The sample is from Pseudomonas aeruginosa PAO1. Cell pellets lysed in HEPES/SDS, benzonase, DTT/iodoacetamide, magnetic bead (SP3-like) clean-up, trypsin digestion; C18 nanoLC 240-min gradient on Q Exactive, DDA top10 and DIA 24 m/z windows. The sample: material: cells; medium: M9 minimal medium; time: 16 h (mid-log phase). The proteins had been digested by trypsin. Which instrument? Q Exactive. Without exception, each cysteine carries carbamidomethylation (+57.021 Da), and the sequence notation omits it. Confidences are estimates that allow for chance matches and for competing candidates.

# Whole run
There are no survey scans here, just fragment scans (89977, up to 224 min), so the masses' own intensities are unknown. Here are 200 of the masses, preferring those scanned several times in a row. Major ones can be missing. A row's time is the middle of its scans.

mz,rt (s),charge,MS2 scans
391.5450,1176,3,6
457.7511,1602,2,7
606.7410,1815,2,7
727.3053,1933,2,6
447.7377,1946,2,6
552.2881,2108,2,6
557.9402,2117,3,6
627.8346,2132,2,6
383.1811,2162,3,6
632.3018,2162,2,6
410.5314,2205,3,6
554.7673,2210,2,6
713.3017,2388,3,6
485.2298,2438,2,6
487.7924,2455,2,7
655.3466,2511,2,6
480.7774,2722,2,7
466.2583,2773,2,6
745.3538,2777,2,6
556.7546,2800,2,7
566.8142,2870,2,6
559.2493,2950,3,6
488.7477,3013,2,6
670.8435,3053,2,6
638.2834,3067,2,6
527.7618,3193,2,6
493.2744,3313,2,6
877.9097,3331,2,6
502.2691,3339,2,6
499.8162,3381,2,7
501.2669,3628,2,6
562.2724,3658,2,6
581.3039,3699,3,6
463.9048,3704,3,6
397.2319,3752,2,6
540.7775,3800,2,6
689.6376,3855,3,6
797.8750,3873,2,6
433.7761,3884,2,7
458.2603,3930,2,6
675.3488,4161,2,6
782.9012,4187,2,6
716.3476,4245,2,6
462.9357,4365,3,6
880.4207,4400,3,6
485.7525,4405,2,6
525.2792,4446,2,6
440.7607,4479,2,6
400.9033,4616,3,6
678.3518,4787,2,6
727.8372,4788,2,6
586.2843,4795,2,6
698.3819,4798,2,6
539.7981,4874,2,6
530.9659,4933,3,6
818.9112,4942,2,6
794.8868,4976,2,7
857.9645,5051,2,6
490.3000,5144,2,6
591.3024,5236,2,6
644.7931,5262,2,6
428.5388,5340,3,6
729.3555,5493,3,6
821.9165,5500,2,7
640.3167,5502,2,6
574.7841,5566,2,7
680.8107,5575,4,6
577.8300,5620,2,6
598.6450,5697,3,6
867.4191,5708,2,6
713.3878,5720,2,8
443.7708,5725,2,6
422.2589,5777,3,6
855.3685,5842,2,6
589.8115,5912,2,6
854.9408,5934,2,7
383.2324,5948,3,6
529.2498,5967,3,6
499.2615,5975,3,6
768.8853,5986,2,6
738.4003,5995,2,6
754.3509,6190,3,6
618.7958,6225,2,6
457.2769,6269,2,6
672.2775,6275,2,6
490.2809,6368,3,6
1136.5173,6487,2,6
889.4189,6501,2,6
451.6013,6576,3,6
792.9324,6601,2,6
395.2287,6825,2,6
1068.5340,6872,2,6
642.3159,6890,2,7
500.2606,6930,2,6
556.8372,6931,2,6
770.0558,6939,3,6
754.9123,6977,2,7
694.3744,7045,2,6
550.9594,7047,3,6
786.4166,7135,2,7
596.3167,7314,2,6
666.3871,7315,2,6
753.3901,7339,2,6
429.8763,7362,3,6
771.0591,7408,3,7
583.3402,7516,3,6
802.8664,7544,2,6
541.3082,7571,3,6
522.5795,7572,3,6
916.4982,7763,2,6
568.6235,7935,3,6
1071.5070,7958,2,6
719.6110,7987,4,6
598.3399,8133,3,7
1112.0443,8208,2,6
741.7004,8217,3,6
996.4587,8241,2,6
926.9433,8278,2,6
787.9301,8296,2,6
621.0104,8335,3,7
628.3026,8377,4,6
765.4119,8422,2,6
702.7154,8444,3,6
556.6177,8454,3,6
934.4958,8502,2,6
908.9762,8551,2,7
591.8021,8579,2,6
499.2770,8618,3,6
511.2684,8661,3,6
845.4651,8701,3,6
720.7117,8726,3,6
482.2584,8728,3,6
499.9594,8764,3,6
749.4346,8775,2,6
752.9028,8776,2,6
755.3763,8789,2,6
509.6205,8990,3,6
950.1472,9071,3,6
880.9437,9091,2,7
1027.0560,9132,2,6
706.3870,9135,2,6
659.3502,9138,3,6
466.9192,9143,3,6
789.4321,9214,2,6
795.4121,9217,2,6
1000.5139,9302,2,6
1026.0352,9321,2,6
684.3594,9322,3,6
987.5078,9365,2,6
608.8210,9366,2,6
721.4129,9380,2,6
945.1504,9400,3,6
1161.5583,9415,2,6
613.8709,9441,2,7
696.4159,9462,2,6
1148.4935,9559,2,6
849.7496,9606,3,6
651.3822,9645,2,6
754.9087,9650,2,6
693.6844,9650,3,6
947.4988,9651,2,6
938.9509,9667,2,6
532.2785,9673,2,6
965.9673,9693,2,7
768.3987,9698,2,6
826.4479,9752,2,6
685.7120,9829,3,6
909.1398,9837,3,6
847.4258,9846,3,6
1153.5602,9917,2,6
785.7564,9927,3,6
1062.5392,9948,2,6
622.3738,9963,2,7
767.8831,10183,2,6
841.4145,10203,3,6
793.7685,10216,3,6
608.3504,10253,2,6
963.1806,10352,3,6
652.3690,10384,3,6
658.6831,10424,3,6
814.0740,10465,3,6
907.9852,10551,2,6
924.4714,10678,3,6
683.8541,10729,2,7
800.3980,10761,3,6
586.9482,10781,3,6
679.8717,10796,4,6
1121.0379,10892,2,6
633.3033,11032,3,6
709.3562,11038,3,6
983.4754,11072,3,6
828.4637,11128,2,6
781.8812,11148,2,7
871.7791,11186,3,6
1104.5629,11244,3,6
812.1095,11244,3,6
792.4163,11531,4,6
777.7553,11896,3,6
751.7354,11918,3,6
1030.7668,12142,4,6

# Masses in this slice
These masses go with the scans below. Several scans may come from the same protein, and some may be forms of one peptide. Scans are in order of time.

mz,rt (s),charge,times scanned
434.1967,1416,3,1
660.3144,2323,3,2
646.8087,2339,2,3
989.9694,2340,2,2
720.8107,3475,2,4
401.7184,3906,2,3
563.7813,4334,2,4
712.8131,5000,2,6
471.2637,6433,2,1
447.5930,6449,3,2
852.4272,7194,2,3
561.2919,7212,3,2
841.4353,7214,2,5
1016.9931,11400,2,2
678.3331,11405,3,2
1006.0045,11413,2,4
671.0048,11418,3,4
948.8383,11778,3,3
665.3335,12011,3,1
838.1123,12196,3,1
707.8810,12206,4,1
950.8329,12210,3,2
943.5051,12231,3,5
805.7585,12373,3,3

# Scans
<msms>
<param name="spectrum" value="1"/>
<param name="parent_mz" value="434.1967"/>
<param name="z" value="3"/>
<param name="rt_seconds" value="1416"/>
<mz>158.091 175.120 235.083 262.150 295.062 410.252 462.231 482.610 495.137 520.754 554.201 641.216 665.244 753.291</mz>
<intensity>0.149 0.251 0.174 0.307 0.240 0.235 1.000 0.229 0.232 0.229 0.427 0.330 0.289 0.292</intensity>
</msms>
Peak annotations:
ion	m/z
y1	175.120
y2	262.150
y4	462.231
b6	641.216
y1-NH3	158.091
b2-H2O	235.083
First choice: HDDSGEVVAESR - 90%
From: Bacteriophytochrome (bphP, Q9HWR3)

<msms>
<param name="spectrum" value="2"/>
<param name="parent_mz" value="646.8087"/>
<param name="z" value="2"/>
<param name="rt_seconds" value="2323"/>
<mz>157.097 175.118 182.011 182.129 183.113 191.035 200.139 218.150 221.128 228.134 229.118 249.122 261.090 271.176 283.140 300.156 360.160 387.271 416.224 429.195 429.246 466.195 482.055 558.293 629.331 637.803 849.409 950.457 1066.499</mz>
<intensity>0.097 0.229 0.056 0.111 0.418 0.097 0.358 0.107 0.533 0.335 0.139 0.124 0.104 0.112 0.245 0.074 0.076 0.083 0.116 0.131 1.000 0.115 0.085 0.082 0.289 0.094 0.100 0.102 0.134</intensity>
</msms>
Peak annotations:
ion	m/z
y4	429.246
y5	558.293
y6	629.331
y8	849.409
y9	950.457
b2	228.134
a2	200.139
prec-H2O 2+	637.803
internal PGQ	283.140
First choice: QVDTGYAEPGQK - 99%
From: MOSC domain-containing protein (PA3022, Q9HZI4)

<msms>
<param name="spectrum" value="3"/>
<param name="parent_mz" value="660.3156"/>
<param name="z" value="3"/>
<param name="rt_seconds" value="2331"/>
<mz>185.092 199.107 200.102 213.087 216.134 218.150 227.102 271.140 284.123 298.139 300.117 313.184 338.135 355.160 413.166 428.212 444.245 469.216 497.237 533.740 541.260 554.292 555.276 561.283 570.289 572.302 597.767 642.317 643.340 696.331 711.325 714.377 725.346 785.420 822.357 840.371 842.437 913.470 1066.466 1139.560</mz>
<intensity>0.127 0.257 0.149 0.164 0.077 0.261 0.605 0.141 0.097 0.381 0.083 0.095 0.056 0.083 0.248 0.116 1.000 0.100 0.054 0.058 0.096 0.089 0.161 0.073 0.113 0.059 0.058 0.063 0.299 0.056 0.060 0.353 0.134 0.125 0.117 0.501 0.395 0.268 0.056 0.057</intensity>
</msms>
Peak annotations:
ion	m/z
y2	218.150
y4	444.245
y5	572.302
y6	643.340
y7	714.377
y8	785.420
y9	842.437
y10	913.470
y12	1139.560
y12 2+	570.289
b2	213.087
b3	300.117
b4	428.212
b7	711.325
b8	840.371
b9 2+	469.216
b10	1066.466
b10 2+	533.740
b12 2+	597.767
y5-H2O	554.292
y5-NH3	555.276
y12-H2O 2+	561.283
b8-H2O	822.357
a2	185.092
internal EP-CO	199.107
internal AQ	200.102
internal SK	216.134
internal EP	227.102
internal AAQ	271.140
internal PDA	284.123
internal AEP	298.139
internal PSK	313.184
internal QPE	355.160
internal PDAE	413.166
internal PEAGAA	497.237
First choice: DPSKPDAEPEAGAAAQPEAK - 99%
From: Peptidyl-prolyl cis-trans isomerase (PA3262, Q9HYX8)

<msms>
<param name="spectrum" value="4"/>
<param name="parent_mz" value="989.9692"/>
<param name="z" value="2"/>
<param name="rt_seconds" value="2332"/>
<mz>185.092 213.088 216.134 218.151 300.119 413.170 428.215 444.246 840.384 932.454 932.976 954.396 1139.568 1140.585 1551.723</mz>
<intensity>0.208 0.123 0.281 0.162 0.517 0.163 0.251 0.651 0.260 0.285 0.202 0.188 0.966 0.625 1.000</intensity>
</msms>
The same neutral mass as scan 3, in a different charge state and at about the same time. The peaks in common include scan 3's b2, b3, b4, b8, y2, y4 and y12.
Peak annotations:
ion	m/z
y2	218.151
y4	444.246
y12	1139.568
y16	1551.723
y19 2+	932.454
b2	213.088
b3	300.119
b4	428.215
b8	840.384
a2	185.092
internal SK	216.134
internal PDAE	413.170
First choice: DPSKPDAEPEAGAAAQPEAK - 90%
From: Peptidyl-prolyl cis-trans isomerase (PA3262, Q9HYX8)

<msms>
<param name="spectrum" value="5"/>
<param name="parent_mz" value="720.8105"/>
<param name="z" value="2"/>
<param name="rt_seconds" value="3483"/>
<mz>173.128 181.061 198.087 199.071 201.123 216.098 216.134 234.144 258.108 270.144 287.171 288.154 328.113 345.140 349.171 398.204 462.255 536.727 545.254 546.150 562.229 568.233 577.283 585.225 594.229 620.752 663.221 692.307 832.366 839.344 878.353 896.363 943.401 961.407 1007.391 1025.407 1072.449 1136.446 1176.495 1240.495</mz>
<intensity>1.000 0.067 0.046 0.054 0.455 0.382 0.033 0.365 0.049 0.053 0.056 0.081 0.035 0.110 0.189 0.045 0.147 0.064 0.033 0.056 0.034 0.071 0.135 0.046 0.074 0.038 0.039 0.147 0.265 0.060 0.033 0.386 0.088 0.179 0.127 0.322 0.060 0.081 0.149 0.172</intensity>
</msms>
Peak annotations:
ion	m/z
y2	234.144
y3	349.171
y4	462.255
y5	577.283
y6	692.307
y7	839.344
y8	896.363
y9	1025.407
y11	1240.495
y11 2+	620.752
b2	201.123
b3	288.154
b5	545.254
y2-H2O	216.134
y8-CH4SO	832.366
y8-H2O	878.353
y9-CH4SO	961.407
y9-H2O	1007.391
y10-NH3	1136.446
y10-H2O 2+	568.233
y11-CH4SO	1176.495
b3-H2O	270.144
b4-H2O	398.204
a2	173.128
internal SQ-H2O	198.087
internal SQ	216.098
internal QE	258.108
internal SQE	345.140
First choice: SLSQEGM[Oxidation]DDLDSK - 99%
From: Peptidyl-prolyl cis-trans isomerase (PA3262, Q9HYX8)

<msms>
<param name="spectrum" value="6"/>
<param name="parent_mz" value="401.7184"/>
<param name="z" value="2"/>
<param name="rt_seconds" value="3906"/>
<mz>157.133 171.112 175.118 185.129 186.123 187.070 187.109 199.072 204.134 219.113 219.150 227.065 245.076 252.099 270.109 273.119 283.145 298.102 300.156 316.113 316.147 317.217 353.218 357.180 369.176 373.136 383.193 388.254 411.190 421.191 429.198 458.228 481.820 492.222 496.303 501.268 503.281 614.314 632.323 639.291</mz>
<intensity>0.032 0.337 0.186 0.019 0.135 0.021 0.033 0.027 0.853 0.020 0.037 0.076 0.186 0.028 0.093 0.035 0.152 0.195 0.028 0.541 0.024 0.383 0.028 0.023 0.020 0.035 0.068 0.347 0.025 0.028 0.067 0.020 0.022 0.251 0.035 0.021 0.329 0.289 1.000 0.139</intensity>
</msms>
Peak annotations:
ion	m/z
y2	204.134
y3	317.217
y4	388.254
y5	503.281
y6	632.323
b2	171.112
b3	300.156
y2-H2O	186.123
y2-NH3	187.109
y6-H2O	614.314
internal AL-CO	157.133
internal AL	185.129
internal DA	187.070
internal ED-H2O	227.065
internal ED	245.076
internal EDA-H2O	298.102
internal EDA	316.113
internal IEDA	429.198
First choice: GIEDALGK - 99%
From: Peptidyl-prolyl cis-trans isomerase (PA3262, Q9HYX8)

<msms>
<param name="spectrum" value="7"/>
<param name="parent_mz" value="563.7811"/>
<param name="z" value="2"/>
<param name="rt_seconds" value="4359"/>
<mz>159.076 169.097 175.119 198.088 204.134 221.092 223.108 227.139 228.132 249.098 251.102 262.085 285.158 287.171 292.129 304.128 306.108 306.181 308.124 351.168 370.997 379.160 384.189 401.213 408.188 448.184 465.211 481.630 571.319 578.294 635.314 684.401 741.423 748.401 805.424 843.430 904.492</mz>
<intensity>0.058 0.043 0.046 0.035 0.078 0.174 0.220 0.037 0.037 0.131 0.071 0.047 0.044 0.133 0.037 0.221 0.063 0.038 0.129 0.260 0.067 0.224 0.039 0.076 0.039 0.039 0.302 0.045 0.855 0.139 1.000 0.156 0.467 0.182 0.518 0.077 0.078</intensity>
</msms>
Peak annotations:
ion	m/z
y2	204.134
y3	351.168
y4	465.211
y5	578.294
y6	635.314
y7	748.401
y8	805.424
b2	159.076
b4	379.160
y3-CH4SO	287.171
y4-CH4SO	401.213
y4-NH3	448.184
y6-CH4SO	571.319
y7-CH4SO	684.401
y8-CH4SO	741.423
y9-CH4SO	904.492
b3-H2O	304.128
internal YG	221.092
internal SY-CO	223.108
internal LN	228.132
internal SY	251.102
internal NM[Oxidation]	262.085
internal GLN	285.158
internal SYG	308.124
First choice: ASYGIGLNM[Oxidation]GK - 99%
From: Peptidyl-prolyl cis-trans isomerase (PA3262, Q9HYX8)

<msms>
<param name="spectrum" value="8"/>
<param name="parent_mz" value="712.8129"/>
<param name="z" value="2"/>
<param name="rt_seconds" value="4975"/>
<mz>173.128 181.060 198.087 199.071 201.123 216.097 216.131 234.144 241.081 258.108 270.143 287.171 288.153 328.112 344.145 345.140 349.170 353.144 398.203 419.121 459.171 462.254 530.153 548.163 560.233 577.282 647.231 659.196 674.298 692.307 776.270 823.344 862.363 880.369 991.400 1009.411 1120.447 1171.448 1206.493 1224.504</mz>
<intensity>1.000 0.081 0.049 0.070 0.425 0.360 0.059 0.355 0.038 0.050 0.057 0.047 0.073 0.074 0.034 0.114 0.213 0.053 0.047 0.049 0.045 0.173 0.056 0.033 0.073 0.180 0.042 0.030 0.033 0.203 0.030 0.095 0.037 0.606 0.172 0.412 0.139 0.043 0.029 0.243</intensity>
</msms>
Against scan 5, the neutral mass is about 16.00 Da lighter. The peaks in common include scan 5's b2, b3, y2, y3, y4, y5 and y6. Shifted by that mass: that scan's y7 to 823.344, y8 to 880.369, y9 to 1009.411, y11 to 1224.504.
Peak annotations:
ion	m/z
y2	234.144
y3	349.170
y4	462.254
y5	577.282
y6	692.307
y7	823.344
y8	880.369
y9	1009.411
y11	1224.504
b2	201.123
b3	288.153
y2-H2O	216.131
y6-H2O	674.298
y8-H2O	862.363
y9-H2O	991.400
y10-NH3	1120.447
y10-H2O 2+	560.233
y11-H2O	1206.493
b3-H2O	270.143
b4-H2O	398.203
a2	173.128
internal SQ-H2O	198.087
internal SQ	216.097
internal QE	258.108
internal DDL	344.145
internal SQE	345.140
internal GMDD	419.121
internal DDLD	459.171
First choice: SLSQEGMDDLDSK - 99%
From: Peptidyl-prolyl cis-trans isomerase (PA3262, Q9HYX8)

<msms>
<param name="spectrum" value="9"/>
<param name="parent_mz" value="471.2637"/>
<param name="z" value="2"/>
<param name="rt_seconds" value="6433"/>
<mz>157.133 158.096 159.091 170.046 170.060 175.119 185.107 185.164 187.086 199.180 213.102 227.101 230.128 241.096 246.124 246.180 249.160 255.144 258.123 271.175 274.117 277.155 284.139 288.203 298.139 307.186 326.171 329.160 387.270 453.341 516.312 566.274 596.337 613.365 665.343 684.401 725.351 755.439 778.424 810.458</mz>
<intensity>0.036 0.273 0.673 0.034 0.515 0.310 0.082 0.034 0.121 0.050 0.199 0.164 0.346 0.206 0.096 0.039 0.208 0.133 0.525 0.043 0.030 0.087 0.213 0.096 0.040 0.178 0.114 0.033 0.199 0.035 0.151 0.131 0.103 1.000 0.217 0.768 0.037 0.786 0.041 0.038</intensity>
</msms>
Peak annotations:
ion	m/z
y1	175.119
y2	288.203
y3	387.270
y4	516.312
y5	613.365
y5 2+	307.186
y6	684.401
y7	755.439
b2	258.123
b3	329.160
y2-NH3	271.175
y5-NH3	596.337
a2	230.128
internal PE	227.101
internal APE	298.139
internal PEV	326.171
imm. W	159.091
First choice: WAAPEVLR - 99%
From: MOSC domain-containing protein (PA3022, Q9HZI4)

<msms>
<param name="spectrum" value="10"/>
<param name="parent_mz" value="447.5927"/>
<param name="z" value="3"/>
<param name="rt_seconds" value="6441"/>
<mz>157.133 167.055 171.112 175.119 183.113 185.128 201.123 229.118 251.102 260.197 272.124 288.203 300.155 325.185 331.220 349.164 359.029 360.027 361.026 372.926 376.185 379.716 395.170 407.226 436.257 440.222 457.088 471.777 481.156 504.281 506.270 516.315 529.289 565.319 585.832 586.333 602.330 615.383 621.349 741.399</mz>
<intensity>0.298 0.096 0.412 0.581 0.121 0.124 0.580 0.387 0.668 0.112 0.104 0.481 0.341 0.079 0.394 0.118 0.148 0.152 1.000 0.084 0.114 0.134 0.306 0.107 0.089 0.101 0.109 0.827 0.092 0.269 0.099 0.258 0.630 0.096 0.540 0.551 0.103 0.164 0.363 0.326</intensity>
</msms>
Peak annotations:
ion	m/z
y1	175.119
y2	331.220
y5	602.330
y7 2+	379.716
y8 2+	436.257
y9 2+	471.777
y10 2+	529.289
y11 2+	585.832
y12 2+	621.349
b2	171.112
y7-NH3	741.399
internal VGD	272.124
internal ALD	300.155
y11 2+ M+1	586.333
First choice: VALDALGVVGDRR - 99%
From: MOSC domain-containing protein (PA3022, Q9HZI4)

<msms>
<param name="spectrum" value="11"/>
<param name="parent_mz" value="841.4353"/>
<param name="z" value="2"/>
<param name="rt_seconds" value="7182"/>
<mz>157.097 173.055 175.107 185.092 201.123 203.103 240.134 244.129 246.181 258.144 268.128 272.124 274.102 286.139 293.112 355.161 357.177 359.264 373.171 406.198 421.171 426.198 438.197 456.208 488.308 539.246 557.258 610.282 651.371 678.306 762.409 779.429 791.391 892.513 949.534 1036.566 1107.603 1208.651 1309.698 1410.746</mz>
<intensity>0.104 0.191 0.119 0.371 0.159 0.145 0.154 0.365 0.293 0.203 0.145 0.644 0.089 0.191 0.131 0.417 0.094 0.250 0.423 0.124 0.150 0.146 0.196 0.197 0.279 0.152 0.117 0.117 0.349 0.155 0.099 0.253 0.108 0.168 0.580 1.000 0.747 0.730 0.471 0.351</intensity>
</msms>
Peak annotations:
ion	m/z
y2	246.181
y3	359.264
y4	488.308
y5	651.371
y6	779.429
y7	892.513
y8	949.534
y9	1036.566
y10	1107.603
y11	1208.651
y12	1309.698
y13	1410.746
b2	173.055
b3	272.124
b4	373.171
y6-NH3	762.409
b4-H2O	355.161
b5-H2O	456.208
b6-H2O	557.258
a3	244.129
internal GV	157.097
internal TT-CO	175.107
internal TT-H2O	185.092
internal VT	201.123
internal TT	203.103
internal GVT-H2O	240.134
internal GVT	258.144
internal YE	293.112
internal YEI	406.198
internal QYE	421.171
First choice: DGVTTTASGLQYEIVK - 99%
From: Peptidyl-prolyl cis-trans isomerase (PA3262, Q9HYX8)

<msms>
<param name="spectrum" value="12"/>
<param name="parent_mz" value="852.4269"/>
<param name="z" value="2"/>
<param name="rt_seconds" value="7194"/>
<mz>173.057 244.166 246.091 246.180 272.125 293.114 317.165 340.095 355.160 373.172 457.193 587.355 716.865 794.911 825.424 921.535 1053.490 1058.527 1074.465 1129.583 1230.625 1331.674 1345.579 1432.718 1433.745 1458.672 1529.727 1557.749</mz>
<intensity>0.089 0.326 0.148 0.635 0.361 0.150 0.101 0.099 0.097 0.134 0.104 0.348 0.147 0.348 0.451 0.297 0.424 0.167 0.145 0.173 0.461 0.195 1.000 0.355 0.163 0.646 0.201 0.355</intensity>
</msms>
Compared with scan 11, the neutral mass is about 21.98 Da heavier. The peaks in common include scan 11's b2, b3, b4 and y2. Moved by the same mass: scan 11's y10 to 1129.583, y11 to 1230.625, y12 to 1331.674, y13 to 1432.718.
Peak annotations:
ion	m/z
y2	246.180
y10	1129.583
y11	1230.625
y12	1331.674
y13	1432.718
y13 2+	716.865
y15 2+	794.911
b2	173.057
b3	272.125
b4	373.172
b13	1345.579
b14	1458.672
b15	1557.749
b4-H2O	355.160
First choice: DGVTTTASGLQYEIVK + a sodium ion in place of a proton (+21.982 Da) (site open) - 90%
From: Peptidyl-prolyl cis-trans isomerase (PA3262, Q9HYX8)

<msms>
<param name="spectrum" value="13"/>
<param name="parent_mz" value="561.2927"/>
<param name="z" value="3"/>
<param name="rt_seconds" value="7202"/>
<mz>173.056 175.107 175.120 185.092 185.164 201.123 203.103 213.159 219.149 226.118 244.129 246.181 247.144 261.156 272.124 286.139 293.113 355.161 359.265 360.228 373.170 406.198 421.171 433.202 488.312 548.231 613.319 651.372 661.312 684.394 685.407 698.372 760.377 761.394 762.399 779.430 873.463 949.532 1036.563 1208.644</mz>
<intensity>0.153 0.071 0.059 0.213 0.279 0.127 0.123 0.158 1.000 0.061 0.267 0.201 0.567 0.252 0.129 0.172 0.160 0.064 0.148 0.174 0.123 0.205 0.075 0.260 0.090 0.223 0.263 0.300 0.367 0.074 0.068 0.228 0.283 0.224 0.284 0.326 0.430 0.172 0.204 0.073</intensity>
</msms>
The same neutral mass as scan 11, at another charge and at about the same time. Shared peaks include that scan's y2, y3, y4, y5, y6, y8, y9 and y11.
Peak annotations:
ion	m/z
y2	246.181
y3	359.265
y4	488.312
y5	651.372
y6	779.430
y8	949.532
y9	1036.563
y11	1208.644
b2	173.056
b3	272.124
b4	373.170
y6-NH3	762.399
b4-H2O	355.161
a3	244.129
internal YEI	406.198
internal QYE	421.171
First choice: DGVTTTASGLQYEIVK - 99%
From: Peptidyl-prolyl cis-trans isomerase (PA3262, Q9HYX8)
Further peaks fit a co-eluting peptide: FVLVLDGDNK [z=2] - b2 247.144, y2 261.156, b3 360.228, y4 433.202, y5 548.231, y6 661.312, y8 873.463

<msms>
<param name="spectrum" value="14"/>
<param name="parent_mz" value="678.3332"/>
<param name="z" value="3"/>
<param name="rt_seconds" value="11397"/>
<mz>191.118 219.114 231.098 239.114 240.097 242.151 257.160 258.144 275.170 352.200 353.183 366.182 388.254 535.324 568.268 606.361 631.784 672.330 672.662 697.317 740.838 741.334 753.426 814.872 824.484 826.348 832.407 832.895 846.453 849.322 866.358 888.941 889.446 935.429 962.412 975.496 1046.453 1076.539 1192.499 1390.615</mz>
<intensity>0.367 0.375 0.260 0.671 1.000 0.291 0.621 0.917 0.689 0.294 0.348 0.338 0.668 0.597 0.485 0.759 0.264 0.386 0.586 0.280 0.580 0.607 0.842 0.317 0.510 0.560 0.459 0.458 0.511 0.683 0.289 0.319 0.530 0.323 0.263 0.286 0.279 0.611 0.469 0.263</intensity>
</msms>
Peak annotations:
ion	m/z
y2	275.170
y3	388.254
y4	535.324
y5	606.361
y6	753.426
y8	975.496
y9	1076.539
y14 2+	832.407
y15 2+	888.941
y2-H2O	257.160
y2-NH3	258.144
b2-H2O	239.114
b2-NH3	240.097
b3-H2O	352.200
b3-NH3	353.183
b5-H2O	568.268
b6-H2O	697.317
b7-H2O	826.348
b10-NH3	1192.499
prec-H2O 3+	672.330
prec-NH3 3+	672.662
internal AF-CO	191.118
internal AF	219.114
internal QL	242.151
internal FAF	366.182
y15 2+ M+1	889.446
First choice: QQLTDEELTEAFAFLQK + a sodium ion in place of a proton (+21.982 Da) (site open) - 90%
From: Peptidyl-prolyl cis-trans isomerase (PA3262, Q9HYX8)

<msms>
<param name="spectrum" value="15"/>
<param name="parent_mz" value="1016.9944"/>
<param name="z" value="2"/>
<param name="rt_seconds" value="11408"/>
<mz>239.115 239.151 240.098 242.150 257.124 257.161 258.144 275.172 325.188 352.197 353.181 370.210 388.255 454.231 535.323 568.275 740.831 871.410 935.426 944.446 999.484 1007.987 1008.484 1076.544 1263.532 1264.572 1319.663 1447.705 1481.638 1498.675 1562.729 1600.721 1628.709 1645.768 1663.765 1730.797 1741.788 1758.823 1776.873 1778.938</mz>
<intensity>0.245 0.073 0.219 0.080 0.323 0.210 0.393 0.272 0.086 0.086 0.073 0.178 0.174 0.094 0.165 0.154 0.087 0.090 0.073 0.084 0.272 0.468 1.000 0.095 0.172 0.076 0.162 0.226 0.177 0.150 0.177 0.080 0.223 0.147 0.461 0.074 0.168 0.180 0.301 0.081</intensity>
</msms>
The same neutral mass as scan 14, in a different charge state and at about the same time. Recurring here: scan 14's y2, y3, y4 and y9.
Peak annotations:
ion	m/z
y2	275.172
y3	388.255
y4	535.323
y9	1076.544
y12	1447.705
y13	1562.729
y14	1663.765
y15	1776.873
b2	257.124
b3	370.210
b13	1498.675
b14	1645.768
b15	1758.823
y2-H2O	257.161
y2-NH3	258.144
y16-NH3 2+	944.446
b2-H2O	239.115
b2-NH3	240.098
b3-H2O	352.197
b3-NH3	353.181
b4-NH3	454.231
b5-H2O	568.275
b11-NH3	1263.532
b13-NH3	1481.638
b14-NH3	1628.709
b15-NH3	1741.788
prec-H2O 2+	1007.987
prec-NH3 2+	1008.484
internal QL	242.150
First choice: QQLTDEELTEAFAFLQK with a sodium ion in place of a proton (+21.982 Da) (unlocalised) - 90%
From: Peptidyl-prolyl cis-trans isomerase (PA3262, Q9HYX8)

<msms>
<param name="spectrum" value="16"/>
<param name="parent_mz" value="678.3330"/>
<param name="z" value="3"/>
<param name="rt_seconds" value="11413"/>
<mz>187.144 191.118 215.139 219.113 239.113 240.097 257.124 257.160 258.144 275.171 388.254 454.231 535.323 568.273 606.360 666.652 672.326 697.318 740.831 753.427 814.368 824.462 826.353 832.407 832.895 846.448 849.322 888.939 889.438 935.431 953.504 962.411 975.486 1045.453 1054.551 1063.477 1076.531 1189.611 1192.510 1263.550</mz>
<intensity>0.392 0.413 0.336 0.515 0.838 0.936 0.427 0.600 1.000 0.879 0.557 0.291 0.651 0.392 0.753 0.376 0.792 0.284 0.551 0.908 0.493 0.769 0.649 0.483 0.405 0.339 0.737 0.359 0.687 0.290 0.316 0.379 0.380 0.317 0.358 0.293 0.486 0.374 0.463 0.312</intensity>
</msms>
Same precursor as scan 14 and at about the same time. Shared peaks include scan 14's y2, y3, y4, y5, y6, y8, y9 and y15 2+.
Peak annotations:
ion	m/z
y2	275.171
y3	388.254
y4	535.323
y5	606.360
y6	753.427
y7	824.462
y8	975.486
y9	1076.531
y10	1189.611
y15 2+	888.939
b2	257.124
y2-H2O	257.160
y2-NH3	258.144
b2-H2O	239.113
b2-NH3	240.097
b4-NH3	454.231
b5-H2O	568.273
b6-H2O	697.318
b7-H2O	826.353
b10-NH3	1192.510
b11-NH3	1263.550
prec-H2O 3+	672.326
internal LT-CO	187.144
internal AF-CO	191.118
internal LT	215.139
internal AF	219.113
y15 2+ M+1	889.438
First choice: QQLTDEELTEAFAFLQK and a sodium ion in place of a proton (+21.982 Da), position not fixed by the fragments - 90%
From: Peptidyl-prolyl cis-trans isomerase (PA3262, Q9HYX8)

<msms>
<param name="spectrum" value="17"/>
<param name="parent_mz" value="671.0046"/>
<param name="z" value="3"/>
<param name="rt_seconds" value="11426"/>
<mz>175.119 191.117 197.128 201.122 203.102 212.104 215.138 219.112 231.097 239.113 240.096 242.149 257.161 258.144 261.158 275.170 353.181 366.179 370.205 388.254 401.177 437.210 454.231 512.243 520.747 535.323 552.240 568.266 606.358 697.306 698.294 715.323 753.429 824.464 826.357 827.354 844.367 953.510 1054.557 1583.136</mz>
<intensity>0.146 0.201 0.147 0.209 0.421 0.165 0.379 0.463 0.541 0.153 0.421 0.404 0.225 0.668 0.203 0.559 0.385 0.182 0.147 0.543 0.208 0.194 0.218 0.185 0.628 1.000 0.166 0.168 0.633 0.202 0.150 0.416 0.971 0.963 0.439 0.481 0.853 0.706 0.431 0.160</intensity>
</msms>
Compared with scan 15, this peptide measures about 21.98 Da lighter. Recurring here: that scan's b3, y2, y3 and y4. Shifted by that mass: that scan's y9 to 1054.557.
Peak annotations:
ion	m/z
y2	275.170
y3	388.254
y4	535.323
y5	606.358
y6	753.429
y7	824.464
y8	953.510
y9	1054.557
b3	370.205
b6	715.323
b7	844.367
y2-H2O	257.161
y2-NH3	258.144
b2-H2O	239.113
b2-NH3	240.096
b3-NH3	353.181
b4-NH3	454.231
b5-H2O	568.266
b6-H2O	697.306
b6-NH3	698.294
b7-H2O	826.357
internal AF-CO	191.117
internal LT-H2O	197.128
internal TE-CO	203.102
internal LT	215.138
internal AF	219.112
internal TE	231.097
internal QL	242.149
internal FL	261.158
internal FAF	366.179
First choice: QQLTDEELTEAFAFLQK - 99%
From: Peptidyl-prolyl cis-trans isomerase (PA3262, Q9HYX8)

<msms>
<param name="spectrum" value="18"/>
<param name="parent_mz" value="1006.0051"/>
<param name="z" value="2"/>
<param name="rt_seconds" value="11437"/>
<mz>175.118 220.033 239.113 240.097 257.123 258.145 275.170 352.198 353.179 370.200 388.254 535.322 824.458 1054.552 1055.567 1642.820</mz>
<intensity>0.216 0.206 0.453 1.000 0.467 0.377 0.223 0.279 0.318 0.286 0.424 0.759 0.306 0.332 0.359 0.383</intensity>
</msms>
The same neutral mass as scan 17, at another charge and at about the same time. Recurring here: that scan's y2, y3, y4, y7 and y9.
Peak annotations:
ion	m/z
y2	275.170
y3	388.254
y4	535.322
y7	824.458
y9	1054.552
b2	257.123
y2-NH3	258.145
b2-H2O	239.113
b2-NH3	240.097
b3-H2O	352.198
b3-NH3	353.179
First choice: QQLTDEELTEAFAFLQK - 90%
From: Peptidyl-prolyl cis-trans isomerase (PA3262, Q9HYX8)

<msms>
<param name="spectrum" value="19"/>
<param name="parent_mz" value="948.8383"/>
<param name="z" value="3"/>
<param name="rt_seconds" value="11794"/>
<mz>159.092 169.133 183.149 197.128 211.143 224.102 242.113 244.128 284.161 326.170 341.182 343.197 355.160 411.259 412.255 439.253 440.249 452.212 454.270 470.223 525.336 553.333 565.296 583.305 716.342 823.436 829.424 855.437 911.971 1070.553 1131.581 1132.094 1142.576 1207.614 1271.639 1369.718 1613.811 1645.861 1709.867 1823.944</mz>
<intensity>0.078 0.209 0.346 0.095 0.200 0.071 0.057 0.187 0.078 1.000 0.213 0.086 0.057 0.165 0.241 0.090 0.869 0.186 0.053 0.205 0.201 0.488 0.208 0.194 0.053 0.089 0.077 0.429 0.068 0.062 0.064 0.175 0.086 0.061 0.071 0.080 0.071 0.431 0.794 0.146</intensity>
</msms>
Peak annotations:
ion	m/z
y6	716.342
y7	829.424
y9	1070.553
y12	1369.718
y15	1709.867
y15 2+	855.437
y16 2+	911.971
y21 2+	1131.581
b3	242.113
b5	470.223
b6	583.305
y15-CH4SO	1645.861
y15-CH4SO 2+	823.436
b3-H2O	224.102
b5-H2O	452.212
b6-H2O	565.296
internal VSG	244.128
internal PVS	284.161
internal PID	326.170
internal PVSG	341.182
internal VSGV	343.197
internal PIDL	439.253
internal PVSGV	440.249
internal PVSGVI	553.333
imm. W	159.092
First choice: GSPIDLPVSGVIPGWVEALQLM[Oxidation]HVGEK - 90%
From: Peptidyl-prolyl cis-trans isomerase (PA3262, Q9HYX8)

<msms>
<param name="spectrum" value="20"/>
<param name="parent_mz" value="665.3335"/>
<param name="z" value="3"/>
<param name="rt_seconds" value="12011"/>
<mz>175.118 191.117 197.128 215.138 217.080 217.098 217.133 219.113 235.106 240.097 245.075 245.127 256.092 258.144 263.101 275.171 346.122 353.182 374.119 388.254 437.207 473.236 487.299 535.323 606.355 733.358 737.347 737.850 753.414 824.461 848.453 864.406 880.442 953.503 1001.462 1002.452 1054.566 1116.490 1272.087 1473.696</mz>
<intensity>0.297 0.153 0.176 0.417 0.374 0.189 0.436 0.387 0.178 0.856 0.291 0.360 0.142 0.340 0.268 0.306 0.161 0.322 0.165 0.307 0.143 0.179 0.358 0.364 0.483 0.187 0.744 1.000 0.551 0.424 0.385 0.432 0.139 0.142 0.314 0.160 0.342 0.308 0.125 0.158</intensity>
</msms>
Relative to scan 17, the neutral mass is about 17.01 Da lighter. Recurring here: scan 17's y2, y3, y4, y5, y7, y8 and y9. Moved by the same mass: scan 17's b3 to 353.182.
Peak annotations:
ion	m/z
y2	275.171
y3	388.254
y4	535.323
y5	606.355
y7	824.461
y8	953.503
y9	1054.566
b2	240.097
b3	353.182
y2-NH3	258.144
b4-NH3	437.207
internal TDE	346.122
internal DEE	374.119
First choice: [Gln->pyro-Glu]-QQLTDEELTEAFAFLQK - 90%
From: Peptidyl-prolyl cis-trans isomerase (PA3262, Q9HYX8)
Further peaks fit a co-eluting peptide: FDTGVPFLDHMMDQIAR [z=3] - y1 175.118, b2 263.101, y4 487.299, y7 864.406, y8 1001.462, y9 1116.490, y12 1473.696

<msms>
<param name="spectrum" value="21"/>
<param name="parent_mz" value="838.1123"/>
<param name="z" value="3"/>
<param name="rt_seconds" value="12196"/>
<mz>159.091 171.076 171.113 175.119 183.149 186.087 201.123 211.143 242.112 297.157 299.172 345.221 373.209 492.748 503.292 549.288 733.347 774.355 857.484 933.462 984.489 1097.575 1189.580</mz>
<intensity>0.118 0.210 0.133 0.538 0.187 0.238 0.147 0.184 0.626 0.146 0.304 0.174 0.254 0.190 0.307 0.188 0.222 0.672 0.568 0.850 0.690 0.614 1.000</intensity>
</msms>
Peak annotations:
ion	m/z
y1	175.119
y4	503.292
y6	733.347
y8	933.462
y11	1189.580
b7	774.355
b9	984.489
b9 2+	492.748
b10	1097.575
b10 2+	549.288
internal IG	171.113
internal PL-CO	183.149
internal GQ	186.087
internal SL	201.123
internal PL	211.143
internal IGQ	299.172
First choice: VHFADGFPLLLIGQASLDDLSQR - 90%
From: MOSC domain-containing protein (PA3022, Q9HZI4)

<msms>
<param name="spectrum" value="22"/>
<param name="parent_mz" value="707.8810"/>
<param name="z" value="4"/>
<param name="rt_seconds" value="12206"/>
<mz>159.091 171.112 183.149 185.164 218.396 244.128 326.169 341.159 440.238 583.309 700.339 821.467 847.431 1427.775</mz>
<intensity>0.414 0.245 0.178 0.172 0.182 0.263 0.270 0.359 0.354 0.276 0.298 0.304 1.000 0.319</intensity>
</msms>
Relative to scan 19, this peptide measures about 16.00 Da lighter. Shared peaks include scan 19's b6. Shifted by that mass, divided by the ion's charge: scan 19's y6 to 700.339, y15 2+ to 847.431.
Peak annotations:
ion	m/z
y6	700.339
y15 2+	847.431
b6	583.309
internal VSG	244.128
internal PID	326.169
internal PGW	341.159
imm. W	159.091
First choice: GSPIDLPVSGVIPGWVEALQLMHVGEK - 60%
From: Peptidyl-prolyl cis-trans isomerase (PA3262, Q9HYX8), if the peptide is right

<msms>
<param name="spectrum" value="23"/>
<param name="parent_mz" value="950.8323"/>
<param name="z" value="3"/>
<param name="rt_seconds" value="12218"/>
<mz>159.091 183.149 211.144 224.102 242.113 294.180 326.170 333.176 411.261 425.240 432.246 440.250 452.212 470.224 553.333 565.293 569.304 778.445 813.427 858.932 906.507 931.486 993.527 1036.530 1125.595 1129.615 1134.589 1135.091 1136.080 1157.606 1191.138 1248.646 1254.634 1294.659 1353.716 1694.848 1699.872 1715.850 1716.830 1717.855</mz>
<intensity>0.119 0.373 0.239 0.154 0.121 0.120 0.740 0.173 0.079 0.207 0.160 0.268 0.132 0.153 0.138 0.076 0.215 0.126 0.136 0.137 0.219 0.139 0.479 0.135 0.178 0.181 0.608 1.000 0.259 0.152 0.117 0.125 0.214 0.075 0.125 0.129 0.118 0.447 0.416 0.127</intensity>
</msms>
Peak annotations:
ion	m/z
y3	333.176
y4	432.246
y5	569.304
y7	813.427
y10	1125.595
y15	1715.850
y19 2+	1036.530
y21 2+	1134.589
y22 2+	1191.138
y23 2+	1248.646
y25 2+	1353.716
b3	242.113
b5	470.224
b3-H2O	224.102
b5-H2O	452.212
b6-H2O	565.293
internal PID	326.170
internal DLPV	425.240
internal PVSGV	440.250
internal PVSGVI	553.333
imm. W	159.091
y21 2+ M+1	1135.091
First choice: GSPIDLPVSGVIPGWVEALQLMHVGEK with a sodium ion in place of a proton (+21.982 Da) (unlocalised) - 40%
From: Peptidyl-prolyl cis-trans isomerase (PA3262, Q9HYX8), if the peptide is right

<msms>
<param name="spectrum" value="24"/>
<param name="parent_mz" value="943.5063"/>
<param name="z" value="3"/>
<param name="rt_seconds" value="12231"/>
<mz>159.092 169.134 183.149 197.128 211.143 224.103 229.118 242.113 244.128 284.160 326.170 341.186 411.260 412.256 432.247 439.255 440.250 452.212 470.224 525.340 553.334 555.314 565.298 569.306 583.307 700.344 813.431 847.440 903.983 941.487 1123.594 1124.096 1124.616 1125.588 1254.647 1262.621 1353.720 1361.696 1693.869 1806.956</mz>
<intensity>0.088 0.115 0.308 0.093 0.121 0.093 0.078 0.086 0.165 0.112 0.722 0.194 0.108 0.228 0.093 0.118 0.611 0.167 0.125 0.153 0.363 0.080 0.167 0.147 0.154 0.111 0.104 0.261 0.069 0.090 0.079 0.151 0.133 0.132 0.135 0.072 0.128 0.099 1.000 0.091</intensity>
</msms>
Compared with scan 19, this peptide measures about 16.00 Da lighter. The peaks in common include that scan's b3, b5 and b6. Shifted by that mass, divided by the ion's charge: that scan's y6 to 700.344, y7 to 813.431, y12 to 1353.720, y15 to 1693.869, y15 2+ to 847.440.
Peak annotations:
ion	m/z
y4	432.247
y5	569.306
y6	700.344
y7	813.431
y8	941.487
y11	1254.647
y12	1353.720
y15	1693.869
y15 2+	847.440
y16	1806.956
y16 2+	903.983
y21 2+	1123.594
b3	242.113
b5	470.224
b6	583.307
b3-H2O	224.103
b5-H2O	452.212
b6-H2O	565.298
a6	555.314
internal PV-CO	169.134
internal PI-CO	183.149
internal PV	197.128
internal PI	211.143
internal ID	229.118
internal VSG	244.128
internal PVS	284.160
internal PID	326.170
internal PIDL	439.255
internal PVSGV	440.250
internal PVSGVI	553.334
imm. W	159.092
y21 2+ M+1	1124.096
First choice: GSPIDLPVSGVIPGWVEALQLMHVGEK - 99%
From: Peptidyl-prolyl cis-trans isomerase (PA3262, Q9HYX8)

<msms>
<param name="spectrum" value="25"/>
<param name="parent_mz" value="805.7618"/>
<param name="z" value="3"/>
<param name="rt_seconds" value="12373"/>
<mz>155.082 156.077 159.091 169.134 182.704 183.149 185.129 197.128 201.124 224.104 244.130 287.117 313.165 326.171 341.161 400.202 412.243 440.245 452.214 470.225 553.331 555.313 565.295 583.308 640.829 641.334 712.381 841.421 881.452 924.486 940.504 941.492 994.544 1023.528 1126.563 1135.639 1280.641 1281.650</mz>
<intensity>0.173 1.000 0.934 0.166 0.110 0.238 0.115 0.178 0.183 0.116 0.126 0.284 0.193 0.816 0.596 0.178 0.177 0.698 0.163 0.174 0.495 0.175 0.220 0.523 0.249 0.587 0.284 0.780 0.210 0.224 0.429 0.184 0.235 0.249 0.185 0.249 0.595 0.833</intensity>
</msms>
Against scan 24, this peptide measures about 413.23 Da lighter. Shared peaks include scan 24's b5 and b6. Shifted by that mass: that scan's y5 to 156.077 (y1 here), y6 to 287.117 (y2 here), y7 to 400.202 (y3 here), y11 to 841.421 (y7 here), y12 to 940.504 (y8 here).
Peak annotations:
ion	m/z
y1	156.077
y2	287.117
y3	400.202
y5	641.334
y6	712.381
y7	841.421
y8	940.504
y9	1126.563
y11	1280.641
y11 2+	640.829
b5	470.225
b6	583.308
b12	1135.639
b3-H2O	224.104
b5-H2O	452.214
b6-H2O	565.295
a6	555.313
internal PG	155.082
internal PV-CO	169.134
internal AL	185.129
internal PV	197.128
internal VSG	244.130
internal PID	326.171
internal PGW	341.161
internal PVSGVI	553.331
imm. W	159.091
y11 M+1	1281.650
First choice: GSPIDLPVSGVIPGWVEALQLMH - 99%
From: Peptidyl-prolyl cis-trans isomerase (PA3262, Q9HYX8)

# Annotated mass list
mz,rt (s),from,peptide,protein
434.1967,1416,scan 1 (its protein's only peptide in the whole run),HDDSGEVVAESR,bphP (rests on one peptide)
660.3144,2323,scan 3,DPSKPDAEPEAGAAAQPEAK,Peptidyl-prolyl cis-trans isomerase (Q9HYX8)
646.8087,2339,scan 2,QVDTGYAEPGQK,MOSC domain-containing protein (Q9HZI4)
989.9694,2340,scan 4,DPSKPDAEPEAGAAAQPEAK,Peptidyl-prolyl cis-trans isomerase (Q9HYX8)
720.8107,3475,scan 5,SLSQEGM[Oxidation]DDLDSK,Peptidyl-prolyl cis-trans isomerase (Q9HYX8)
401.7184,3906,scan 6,GIEDALGK,Peptidyl-prolyl cis-trans isomerase (Q9HYX8)
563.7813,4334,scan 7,ASYGIGLNM[Oxidation]GK,Peptidyl-prolyl cis-trans isomerase (Q9HYX8)
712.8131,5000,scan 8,SLSQEGMDDLDSK,Peptidyl-prolyl cis-trans isomerase (Q9HYX8)
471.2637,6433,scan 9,WAAPEVLR,MOSC domain-containing protein (Q9HZI4)
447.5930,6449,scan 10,VALDALGVVGDRR,MOSC domain-containing protein (Q9HZI4)
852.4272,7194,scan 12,DGVTTTASGLQYEIVK with a sodium ion in place of a proton (+21.982 Da) (unlocalised),Peptidyl-prolyl cis-trans isomerase (Q9HYX8)
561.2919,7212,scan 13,DGVTTTASGLQYEIVK,Peptidyl-prolyl cis-trans isomerase (Q9HYX8)
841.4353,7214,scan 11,DGVTTTASGLQYEIVK,Peptidyl-prolyl cis-trans isomerase (Q9HYX8)
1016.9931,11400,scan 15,QQLTDEELTEAFAFLQK with a sodium ion in place of a proton (+21.982 Da); the site is not settled,Peptidyl-prolyl cis-trans isomerase (Q9HYX8)
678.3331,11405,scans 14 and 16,"QQLTDEELTEAFAFLQK, carrying a sodium ion in place of a proton (+21.982 Da) at an undetermined site",Peptidyl-prolyl cis-trans isomerase (Q9HYX8)
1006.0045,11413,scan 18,QQLTDEELTEAFAFLQK,Peptidyl-prolyl cis-trans isomerase (Q9HYX8)
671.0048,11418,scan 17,QQLTDEELTEAFAFLQK,Peptidyl-prolyl cis-trans isomerase (Q9HYX8)
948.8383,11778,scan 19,GSPIDLPVSGVIPGWVEALQLM[Oxidation]HVGEK,Peptidyl-prolyl cis-trans isomerase (Q9HYX8)
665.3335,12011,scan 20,[Gln->pyro-Glu]-QQLTDEELTEAFAFLQK,Peptidyl-prolyl cis-trans isomerase (Q9HYX8)
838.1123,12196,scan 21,VHFADGFPLLLIGQASLDDLSQR,MOSC domain-containing protein (Q9HZI4)
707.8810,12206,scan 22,GSPIDLPVSGVIPGWVEALQLMHVGEK (uncertain),"Peptidyl-prolyl cis-trans isomerase (Q9HYX8), if the peptide is right"
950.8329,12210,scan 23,GSPIDLPVSGVIPGWVEALQLMHVGEK with a sodium ion in place of a proton (+21.982 Da) (unlocalised) (only a guess),"Peptidyl-prolyl cis-trans isomerase (Q9HYX8), if the peptide is right"
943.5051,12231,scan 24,GSPIDLPVSGVIPGWVEALQLMHVGEK,Peptidyl-prolyl cis-trans isomerase (Q9HYX8)
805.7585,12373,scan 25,GSPIDLPVSGVIPGWVEALQLMH,Peptidyl-prolyl cis-trans isomerase (Q9HYX8)

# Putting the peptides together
- Scans 2, 9, 10 and 21: 4 peptides of MOSC domain-containing protein (PA3022, Q9HZI4). These scans cover residues 23-35, 62-69 and 132-166 of its 268 residues.
- Scans 3, 4, 5, 6, 7, 8, 11, 12, 13, 14, 15, 16, 17, 18, 19, 20, 24 and 25: 8 peptides of Peptidyl-prolyl cis-trans isomerase (PA3262, Q9HYX8). These scans cover residues 35-58, 63-70, 73-89, 117-132, 166-192 and 229-248 of its 253 residues. Scans 22 and 23 may belong here too.